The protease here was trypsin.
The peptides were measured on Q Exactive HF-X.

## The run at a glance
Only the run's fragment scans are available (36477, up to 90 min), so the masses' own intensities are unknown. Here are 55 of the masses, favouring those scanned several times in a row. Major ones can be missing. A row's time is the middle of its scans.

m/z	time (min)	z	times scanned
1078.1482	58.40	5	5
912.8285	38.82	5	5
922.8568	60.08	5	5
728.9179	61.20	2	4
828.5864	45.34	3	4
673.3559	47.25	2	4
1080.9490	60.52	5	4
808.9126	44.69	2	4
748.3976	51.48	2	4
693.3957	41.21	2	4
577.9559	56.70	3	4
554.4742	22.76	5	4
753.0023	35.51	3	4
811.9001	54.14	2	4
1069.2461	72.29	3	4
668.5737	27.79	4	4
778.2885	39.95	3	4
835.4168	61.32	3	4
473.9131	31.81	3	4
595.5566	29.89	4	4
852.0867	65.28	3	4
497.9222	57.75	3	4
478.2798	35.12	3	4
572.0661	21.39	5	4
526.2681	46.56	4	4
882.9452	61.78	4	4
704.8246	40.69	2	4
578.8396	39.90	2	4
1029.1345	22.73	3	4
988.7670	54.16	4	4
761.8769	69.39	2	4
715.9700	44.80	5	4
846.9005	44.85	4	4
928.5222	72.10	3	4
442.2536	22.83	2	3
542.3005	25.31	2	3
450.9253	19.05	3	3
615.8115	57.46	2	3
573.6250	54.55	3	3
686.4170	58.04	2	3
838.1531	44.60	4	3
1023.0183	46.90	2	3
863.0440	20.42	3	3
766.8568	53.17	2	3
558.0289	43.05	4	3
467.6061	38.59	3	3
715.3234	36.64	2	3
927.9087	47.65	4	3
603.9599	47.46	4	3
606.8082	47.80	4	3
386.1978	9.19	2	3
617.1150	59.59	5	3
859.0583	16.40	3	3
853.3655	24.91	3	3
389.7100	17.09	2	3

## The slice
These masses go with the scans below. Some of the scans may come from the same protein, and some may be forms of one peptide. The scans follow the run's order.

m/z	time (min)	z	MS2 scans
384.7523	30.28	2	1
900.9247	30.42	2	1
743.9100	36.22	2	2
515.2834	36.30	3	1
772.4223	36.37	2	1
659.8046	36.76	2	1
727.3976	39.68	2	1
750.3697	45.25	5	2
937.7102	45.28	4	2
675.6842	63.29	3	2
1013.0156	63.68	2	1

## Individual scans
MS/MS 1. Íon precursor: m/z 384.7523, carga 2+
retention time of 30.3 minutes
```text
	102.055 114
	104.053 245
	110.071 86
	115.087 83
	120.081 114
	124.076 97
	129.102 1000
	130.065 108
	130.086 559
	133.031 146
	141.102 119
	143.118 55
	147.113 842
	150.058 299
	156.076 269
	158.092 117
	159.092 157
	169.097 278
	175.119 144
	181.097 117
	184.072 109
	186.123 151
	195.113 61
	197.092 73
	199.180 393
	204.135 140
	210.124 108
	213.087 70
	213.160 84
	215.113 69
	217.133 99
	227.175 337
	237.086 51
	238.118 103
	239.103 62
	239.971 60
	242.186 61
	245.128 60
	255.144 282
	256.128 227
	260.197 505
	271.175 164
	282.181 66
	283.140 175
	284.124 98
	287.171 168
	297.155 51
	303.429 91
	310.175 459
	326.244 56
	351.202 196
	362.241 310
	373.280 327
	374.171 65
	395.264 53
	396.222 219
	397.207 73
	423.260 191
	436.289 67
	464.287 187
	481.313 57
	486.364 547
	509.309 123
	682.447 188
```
Fragment assignments:
y1 +K 147.113
y2 +I 260.197
y3 +L 373.280
y4 +L 486.364
b2 +NS[Dehydrated] 184.072
b3 +V 283.140
b4 +L 396.222
b5 +L 509.309
y1-H2O 129.102
y1-NH3 130.086
y2-H2O 242.186
a2 156.076
a3 255.144
a5 481.313
int. S[Dehydrated]VL 282.181
int. VLL 326.244
int. S[Dehydrated]VLL 395.264
Plausible peptides:
* NS[Dehydrated]VLLIK - highly likely

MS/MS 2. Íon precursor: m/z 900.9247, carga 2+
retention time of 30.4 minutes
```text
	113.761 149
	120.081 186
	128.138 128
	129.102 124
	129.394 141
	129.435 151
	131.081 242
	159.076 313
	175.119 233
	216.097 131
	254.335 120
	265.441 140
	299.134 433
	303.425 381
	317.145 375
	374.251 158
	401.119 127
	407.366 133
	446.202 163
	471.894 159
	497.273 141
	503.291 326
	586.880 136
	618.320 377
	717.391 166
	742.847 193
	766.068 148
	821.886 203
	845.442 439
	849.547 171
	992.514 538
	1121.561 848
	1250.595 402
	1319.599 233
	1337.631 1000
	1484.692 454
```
Fragment assignments:
y1 +R 175.119
y3 +AK 374.251
y4 +E 503.291
y5 +D 618.320
y6 +V 717.391
y7 +Q 845.442
y8 +F 992.514
y9 +E 1121.561
y10 +E 1250.595
y11 +S 1337.631
y12 +F 1484.692
y12^2 742.847
y14^2 +GT 821.886
b2 +SA 159.076
b3 +G 216.097
b4 +T 317.145
y11-H2O 1319.599
b4-H2O 299.134
b5-H2O 446.202
a2 131.081
Imm-F 120.081
Plausible peptides:
* SAGTFSEEFQVDEAKR - almost certain

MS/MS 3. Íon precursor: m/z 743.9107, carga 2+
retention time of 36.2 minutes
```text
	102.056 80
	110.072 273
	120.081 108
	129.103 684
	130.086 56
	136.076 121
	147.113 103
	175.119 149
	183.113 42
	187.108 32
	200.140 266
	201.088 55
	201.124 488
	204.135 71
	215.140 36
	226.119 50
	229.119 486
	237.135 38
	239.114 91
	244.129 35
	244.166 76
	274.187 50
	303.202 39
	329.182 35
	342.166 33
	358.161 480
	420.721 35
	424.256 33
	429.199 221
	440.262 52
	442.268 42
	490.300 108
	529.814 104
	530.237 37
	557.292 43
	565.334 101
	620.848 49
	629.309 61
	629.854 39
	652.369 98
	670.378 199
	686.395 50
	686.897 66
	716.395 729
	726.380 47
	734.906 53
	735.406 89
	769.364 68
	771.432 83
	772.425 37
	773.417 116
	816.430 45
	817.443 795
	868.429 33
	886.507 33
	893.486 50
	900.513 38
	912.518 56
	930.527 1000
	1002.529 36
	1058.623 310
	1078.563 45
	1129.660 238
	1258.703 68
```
Fragment assignments:
y1 +R 175.119
y4 +TLT 490.300
y6 +PE 716.395
y7 +T 817.443
y8 +L 930.527
y9 +K 1058.623
y9^2 529.814
y10 +A 1129.660
y10^2 565.334
y11 +E 1258.703
y11^2 629.854
y12^2 +L 686.395
b2 +DL 229.119
b3 +E 358.161
b4 +A 429.199
b5 +K 557.292
b6 +L 670.378
b7 +T 771.432
y8-H2O 912.518
y11-H2O^2 620.848
b6-H2O 652.369
a2 201.124
parent-H2O^2 734.906
int. AK 200.140
int. EA 201.088
int. LT 215.140
int. EAK 329.182
int. LEAK 442.268
Imm-E 102.056
y12^2 13C 686.897
parent-H2O^2 13C 735.406
Plausible peptides:
* DLEAKLTPETLTR - almost certain

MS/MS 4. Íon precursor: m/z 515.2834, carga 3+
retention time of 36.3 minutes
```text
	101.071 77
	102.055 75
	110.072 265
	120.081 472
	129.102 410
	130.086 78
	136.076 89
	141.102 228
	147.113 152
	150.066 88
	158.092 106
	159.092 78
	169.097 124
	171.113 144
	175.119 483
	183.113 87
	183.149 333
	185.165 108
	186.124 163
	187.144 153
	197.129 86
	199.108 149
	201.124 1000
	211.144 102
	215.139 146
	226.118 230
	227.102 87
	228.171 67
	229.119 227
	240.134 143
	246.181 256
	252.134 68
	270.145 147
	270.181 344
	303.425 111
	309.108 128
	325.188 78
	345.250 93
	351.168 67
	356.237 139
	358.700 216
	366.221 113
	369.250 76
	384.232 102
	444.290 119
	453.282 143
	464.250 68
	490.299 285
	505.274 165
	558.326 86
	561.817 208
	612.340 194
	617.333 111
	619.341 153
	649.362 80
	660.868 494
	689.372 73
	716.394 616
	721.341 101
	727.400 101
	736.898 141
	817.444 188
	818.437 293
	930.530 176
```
Relative to scan 3, the neutral mass is about 57.02 Da heavier. Recurring here: scan 3's b2, y1, y4, y6, y7 and y8. Shifted by that mass, divided by the ion's charge: that scan's b6 to 727.400, y9^2 to 558.326.
Fragment assignments:
y1 +R 175.119
y4 +TLT 490.299
y5 +E 619.341
y6 +P 716.394
y6^2 358.700
y7 +T 817.444
y8 +L 930.530
y9^2 +K[Carbamidomethyl] 558.326
b2 +DL 229.119
b6 727.400
y1-NH3 158.092
y3-H2O^2 186.124
y11-H2O^2 649.362
a2 201.124
Imm-E 102.055
Plausible peptides:
* DLEAK[Carbamidomethyl]LTPETLTR - highly likely

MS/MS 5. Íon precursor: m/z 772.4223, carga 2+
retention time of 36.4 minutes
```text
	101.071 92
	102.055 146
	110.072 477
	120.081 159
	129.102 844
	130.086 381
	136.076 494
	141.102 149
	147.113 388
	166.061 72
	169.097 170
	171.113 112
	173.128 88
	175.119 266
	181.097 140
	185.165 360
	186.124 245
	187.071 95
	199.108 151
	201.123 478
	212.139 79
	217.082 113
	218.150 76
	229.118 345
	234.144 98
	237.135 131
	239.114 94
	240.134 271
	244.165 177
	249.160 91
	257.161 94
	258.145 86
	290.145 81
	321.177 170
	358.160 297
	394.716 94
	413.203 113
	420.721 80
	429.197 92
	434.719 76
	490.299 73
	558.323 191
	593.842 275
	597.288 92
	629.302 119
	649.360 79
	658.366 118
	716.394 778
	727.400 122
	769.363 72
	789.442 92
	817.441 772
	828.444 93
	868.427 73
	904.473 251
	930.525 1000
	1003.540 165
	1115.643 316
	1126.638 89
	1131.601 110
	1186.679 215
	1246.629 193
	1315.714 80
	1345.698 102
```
Same neutral mass as scan 4, at another charge and at about the same time. The peaks in common include that scan's b2, b6, y1, y4, y6, y7, y8 and y9^2.
Fragment assignments:
y1 +R 175.119
y4 +TLT 490.299
y6 +PE 716.394
y7 +T 817.441
y8 +L 930.525
y9 +K[Carbamidomethyl] 1115.643
y9^2 558.323
y10 +A 1186.679
y10^2 593.842
y11 +E 1315.714
y11^2 658.366
b2 +DL 229.118
b3 +E 358.160
b4 +A 429.197
b6 +K[Carbamidomethyl]L 727.400
b7 +T 828.444
y11-H2O^2 649.360
b5-NH3 597.288
a2 201.123
int. TP-CO 171.113
int. TP-H2O 181.097
int. TP 199.108
int. AK[Carbamidomethyl] 257.161
Imm-E 102.055
Plausible peptides:
* DLEAK[Carbamidomethyl]LTPETLTR - highly likely

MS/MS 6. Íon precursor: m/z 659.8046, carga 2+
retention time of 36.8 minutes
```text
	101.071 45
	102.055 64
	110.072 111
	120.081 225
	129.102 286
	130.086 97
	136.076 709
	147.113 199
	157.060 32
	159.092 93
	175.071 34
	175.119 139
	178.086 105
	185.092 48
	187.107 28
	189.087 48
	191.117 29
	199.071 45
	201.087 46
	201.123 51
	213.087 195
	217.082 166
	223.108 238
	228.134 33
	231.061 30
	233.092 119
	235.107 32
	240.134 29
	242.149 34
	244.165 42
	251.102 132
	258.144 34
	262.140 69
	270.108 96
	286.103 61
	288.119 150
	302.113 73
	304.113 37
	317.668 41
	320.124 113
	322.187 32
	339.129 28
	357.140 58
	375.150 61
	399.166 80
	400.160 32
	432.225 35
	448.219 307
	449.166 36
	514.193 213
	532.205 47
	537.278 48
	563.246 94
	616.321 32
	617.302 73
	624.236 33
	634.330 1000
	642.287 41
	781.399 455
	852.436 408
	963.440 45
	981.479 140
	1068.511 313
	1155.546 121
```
Fragment assignments:
y1 +R 175.119
y2 +F 322.187
y4 +TN 537.278
y5 +P 634.330
y5^2 317.668
y6 +F 781.399
y7 +A 852.436
y8 +E 981.479
y9 +S 1068.511
y10 +S 1155.546
b2 +YS 251.102
y5-H2O 616.321
y5-NH3 617.302
b2-H2O 233.092
b3-H2O 320.124
b4-H2O 449.166
a2 223.108
int. SS-H2O 157.060
int. SS 175.071
int. SE-CO 189.087
int. SE-H2O 199.071
int. EA 201.087
int. SE 217.082
int. SEA-H2O 270.108
int. SSE-H2O 286.103
int. SEA 288.119
int. SSE 304.113
int. SSEA 375.150
Imm-E 102.055
Imm-F 120.081
Imm-Y 136.076
Plausible peptides:
* YSSEAFPTNFR - almost certain

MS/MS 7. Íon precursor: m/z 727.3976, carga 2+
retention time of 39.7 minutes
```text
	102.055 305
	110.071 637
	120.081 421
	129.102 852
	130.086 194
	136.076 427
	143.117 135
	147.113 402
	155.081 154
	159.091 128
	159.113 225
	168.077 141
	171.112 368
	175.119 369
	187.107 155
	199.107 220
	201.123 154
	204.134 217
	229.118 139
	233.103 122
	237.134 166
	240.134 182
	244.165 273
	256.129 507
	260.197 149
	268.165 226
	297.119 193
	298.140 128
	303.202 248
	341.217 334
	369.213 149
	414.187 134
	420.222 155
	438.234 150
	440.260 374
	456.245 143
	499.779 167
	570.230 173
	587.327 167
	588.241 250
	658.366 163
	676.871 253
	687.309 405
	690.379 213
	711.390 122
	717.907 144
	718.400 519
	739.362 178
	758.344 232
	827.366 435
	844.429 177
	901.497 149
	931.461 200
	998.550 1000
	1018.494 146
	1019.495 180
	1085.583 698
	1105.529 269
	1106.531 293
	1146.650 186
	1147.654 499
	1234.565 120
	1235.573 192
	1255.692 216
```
Fragment assignments:
y1 +K 147.113
y2 +L 260.197
y8 901.497
y9 +P 998.550
y9^2 499.779
y10 +S 1085.583
y12 +GL 1255.692
y13^2 +P 676.871
b2 +TP 199.107
b3 +G 256.129
b4 +L 369.213
b5 +S 456.245
y1-H2O 129.102
y1-NH3 130.086
b5-H2O 438.234
b11-NH3 1106.531
a2 171.112
a4 341.217
int. PGL 268.165
int. PAE 298.140
Imm-E 102.055
Plausible peptides:
* TPGLSPAEEQLALK - almost certain

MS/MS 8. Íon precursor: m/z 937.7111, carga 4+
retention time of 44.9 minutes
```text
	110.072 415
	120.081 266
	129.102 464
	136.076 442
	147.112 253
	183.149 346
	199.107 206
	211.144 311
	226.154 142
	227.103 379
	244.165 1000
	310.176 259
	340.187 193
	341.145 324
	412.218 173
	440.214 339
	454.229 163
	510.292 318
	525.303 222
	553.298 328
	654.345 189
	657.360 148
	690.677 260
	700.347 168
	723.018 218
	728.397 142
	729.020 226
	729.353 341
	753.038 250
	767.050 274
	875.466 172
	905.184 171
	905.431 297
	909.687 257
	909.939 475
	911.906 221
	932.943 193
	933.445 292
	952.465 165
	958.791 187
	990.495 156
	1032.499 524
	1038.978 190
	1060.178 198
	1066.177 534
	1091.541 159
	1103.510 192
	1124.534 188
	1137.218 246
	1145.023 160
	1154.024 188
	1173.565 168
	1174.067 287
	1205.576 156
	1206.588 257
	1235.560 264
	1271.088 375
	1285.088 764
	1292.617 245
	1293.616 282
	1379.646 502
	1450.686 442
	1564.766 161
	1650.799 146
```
Fragment assignments:
y1 +K 147.112
y2 +Y 310.176
y4 +SL 510.292
y5 +F 657.360
y6 +A 728.397
y7 +F 875.466
y8 +D 990.495
y9 +T 1091.541
y10 +N 1205.576
y11 +S 1292.617
y12 +S 1379.646
y13 +A 1450.686
y15 +SL 1650.799
y22^2 1173.565
b2 +LP 211.144
b3 +E 340.187
b4 +N 454.229
b5 +V 553.298
b6 +T 654.345
b17^2 952.465
b20^3 +GHS 729.020
y1-H2O 129.102
a2 183.149
a5 525.303
parent-NH3^4 933.445
int. PEN 341.145
int. NVTP 412.218
int. PENV 440.214
Imm-H 110.072
Imm-F 120.081
Imm-Y 136.076
b20^3 13C 729.353
y22^2 13C 1174.067
y11 13C 1293.616
Plausible peptides:
* LPENVTPEEQHKVTSVDGHSLASSNTDFAFSLYK - almost certain

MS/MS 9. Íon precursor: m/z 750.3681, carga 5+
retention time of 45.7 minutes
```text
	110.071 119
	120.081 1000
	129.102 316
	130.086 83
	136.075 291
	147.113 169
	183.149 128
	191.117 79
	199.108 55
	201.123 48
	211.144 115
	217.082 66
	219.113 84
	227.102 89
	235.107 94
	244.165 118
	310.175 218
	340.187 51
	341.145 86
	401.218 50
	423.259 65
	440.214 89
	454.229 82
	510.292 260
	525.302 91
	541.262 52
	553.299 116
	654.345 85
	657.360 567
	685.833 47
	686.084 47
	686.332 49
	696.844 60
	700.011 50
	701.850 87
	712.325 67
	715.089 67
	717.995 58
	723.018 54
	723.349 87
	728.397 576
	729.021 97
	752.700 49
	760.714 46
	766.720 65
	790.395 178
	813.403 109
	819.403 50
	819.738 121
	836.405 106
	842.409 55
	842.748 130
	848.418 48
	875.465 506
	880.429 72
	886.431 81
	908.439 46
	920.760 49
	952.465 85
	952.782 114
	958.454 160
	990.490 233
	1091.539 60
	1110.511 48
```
Same neutral mass as scan 8, in a different charge state. Shared peaks include scan 8's y1, y2, y4, y5, y6, y7, y8 and y9.
Fragment assignments:
y1 +K 147.113
y2 +Y 310.175
y3 +L 423.259
y4 +S 510.292
y5 +F 657.360
y6 +A 728.397
y7 +F 875.465
y8 +D 990.490
y9 +T 1091.539
b2 +LP 211.144
b3 +E 340.187
b4 +N 454.229
b5 +V 553.299
b6 +T 654.345
b12^2 701.850
b17^2 952.465
b19^3 +GH 700.011
b20^3 +S 729.021
b21^3 +L 766.720
b22^3 +A 790.395
b23^3 +S 819.403
b24^3 +S 848.418
b25^3 +N 886.431
b27^3 +TD 958.454
y1-H2O 129.102
y1-NH3 130.086
a2 183.149
a5 525.302
int. FA-CO 191.117
int. TP 199.108
int. VT 201.123
int. TD 217.082
int. FA 219.113
int. PE 227.102
int. FS 235.107
int. PEN 341.145
int. PENV 440.214
int. PENVT 541.262
Imm-H 110.071
Imm-F 120.081
Imm-Y 136.075
b23^3 13C 819.738
Plausible peptides:
* LPENVTPEEQHKVTSVDGHSLASSNTDFAFSLYK - almost certain

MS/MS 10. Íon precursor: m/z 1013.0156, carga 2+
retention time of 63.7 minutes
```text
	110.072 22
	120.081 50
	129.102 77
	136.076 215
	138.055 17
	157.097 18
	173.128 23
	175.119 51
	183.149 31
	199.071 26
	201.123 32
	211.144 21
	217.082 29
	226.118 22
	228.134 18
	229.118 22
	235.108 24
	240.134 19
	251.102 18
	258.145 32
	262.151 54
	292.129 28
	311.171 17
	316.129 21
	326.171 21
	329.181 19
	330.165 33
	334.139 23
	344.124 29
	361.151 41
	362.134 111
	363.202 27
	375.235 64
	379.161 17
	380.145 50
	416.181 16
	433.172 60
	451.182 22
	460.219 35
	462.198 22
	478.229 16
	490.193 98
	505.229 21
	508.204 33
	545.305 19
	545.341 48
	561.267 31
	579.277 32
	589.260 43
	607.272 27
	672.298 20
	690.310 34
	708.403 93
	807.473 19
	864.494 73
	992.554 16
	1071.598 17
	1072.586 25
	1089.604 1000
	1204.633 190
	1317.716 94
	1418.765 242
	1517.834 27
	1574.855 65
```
Fragment assignments:
y1 +R 175.119
y2 +S 262.151
y3 +I 375.235
y5 +GI 545.341
y6 +Y 708.403
y7 +V 807.473
y8 +G 864.494
y9 +Q 992.554
y10 +P 1089.604
y10^2 545.305
y11 +D 1204.633
y12 +L 1317.716
y13 +T 1418.765
y14 +V 1517.834
y15 +G 1574.855
b2 +ES 217.082
b3 +Y 380.145
b4 +A 451.182
b5 +G 508.204
b6 +V 607.272
y10-H2O 1071.598
y10-NH3 1072.586
b2-H2O 199.071
b3-H2O 362.134
b4-H2O 433.172
b5-H2O 490.193
b6-H2O 589.260
b7-H2O 690.310
a6 579.277
int. GV-CO 129.102
int. GV 157.097
int. VT-CO 173.128
int. VT 201.123
int. PQ 226.118
int. AGV 228.134
int. LD 229.118
int. YA 235.108
int. GVT-H2O 240.134
int. SY 251.102
int. GVT 258.145
int. YAG 292.129
int. LDP 326.171
int. AGVT 329.181
int. TLD 330.165
int. SYAG 379.161
Imm-Y 136.076
Plausible peptides:
* ESYAGVTLDPQGVYGIISR - almost certain

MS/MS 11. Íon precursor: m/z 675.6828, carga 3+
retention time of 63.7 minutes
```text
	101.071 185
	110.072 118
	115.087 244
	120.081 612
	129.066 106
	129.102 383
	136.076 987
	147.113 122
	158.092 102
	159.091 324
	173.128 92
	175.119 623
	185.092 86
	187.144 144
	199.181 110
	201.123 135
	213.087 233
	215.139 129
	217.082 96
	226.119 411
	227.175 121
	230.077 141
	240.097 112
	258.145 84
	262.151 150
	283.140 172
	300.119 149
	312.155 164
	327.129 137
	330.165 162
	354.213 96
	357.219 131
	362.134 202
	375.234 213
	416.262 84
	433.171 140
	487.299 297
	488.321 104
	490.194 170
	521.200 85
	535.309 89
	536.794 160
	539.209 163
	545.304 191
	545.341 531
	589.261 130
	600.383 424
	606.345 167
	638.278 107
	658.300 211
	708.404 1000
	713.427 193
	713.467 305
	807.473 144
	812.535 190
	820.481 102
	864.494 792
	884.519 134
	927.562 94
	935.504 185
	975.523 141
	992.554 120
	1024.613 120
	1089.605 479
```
The same neutral mass as scan 10, at another charge and at about the same time. Shared peaks include scan 10's y3, y5, y6, y7, y8, y9, y10 and y10^2.
Fragment assignments:
y1 +R 175.119
y2 +S 262.151
y3 +I 375.234
y4 +I 488.321
y5 +G 545.341
y6 +Y 708.404
y7 +V 807.473
y8 +G 864.494
y9 +Q 992.554
y10 +P 1089.605
y10^2 545.304
b2 +ES 217.082
y1-NH3 158.092
y9-NH3 975.523
y10-NH3^2 536.794
b3-H2O 362.134
b4-H2O 433.171
b5-H2O 490.194
b6-H2O 589.261
int. AG 129.066
int. VT-CO 173.128
int. DP-CO 185.092
int. TL-CO 187.144
int. II-CO 199.181
int. VT 201.123
int. DP 213.087
int. TL 215.139
int. PQ 226.119
int. II 227.175
int. GVT 258.145
int. PQG 283.140
int. TLD-H2O 312.155
int. TLD 330.165
Imm-Q 101.071
Imm-Y 136.076
Plausible peptides:
* ESYAGVTLDPQGVYGIISR - almost certain

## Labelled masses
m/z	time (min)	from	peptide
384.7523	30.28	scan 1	NS[Dehydrated]VLLIK
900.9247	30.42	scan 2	SAGTFSEEFQVDEAKR
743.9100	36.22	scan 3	DLEAKLTPETLTR
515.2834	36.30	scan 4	DLEAK[Carbamidomethyl]LTPETLTR
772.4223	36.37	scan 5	DLEAK[Carbamidomethyl]LTPETLTR
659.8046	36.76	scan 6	YSSEAFPTNFR
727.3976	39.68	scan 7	TPGLSPAEEQLALK
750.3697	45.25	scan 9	LPENVTPEEQHKVTSVDGHSLASSNTDFAFSLYK
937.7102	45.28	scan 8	LPENVTPEEQHKVTSVDGHSLASSNTDFAFSLYK
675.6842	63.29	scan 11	ESYAGVTLDPQGVYGIISR
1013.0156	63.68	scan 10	ESYAGVTLDPQGVYGIISR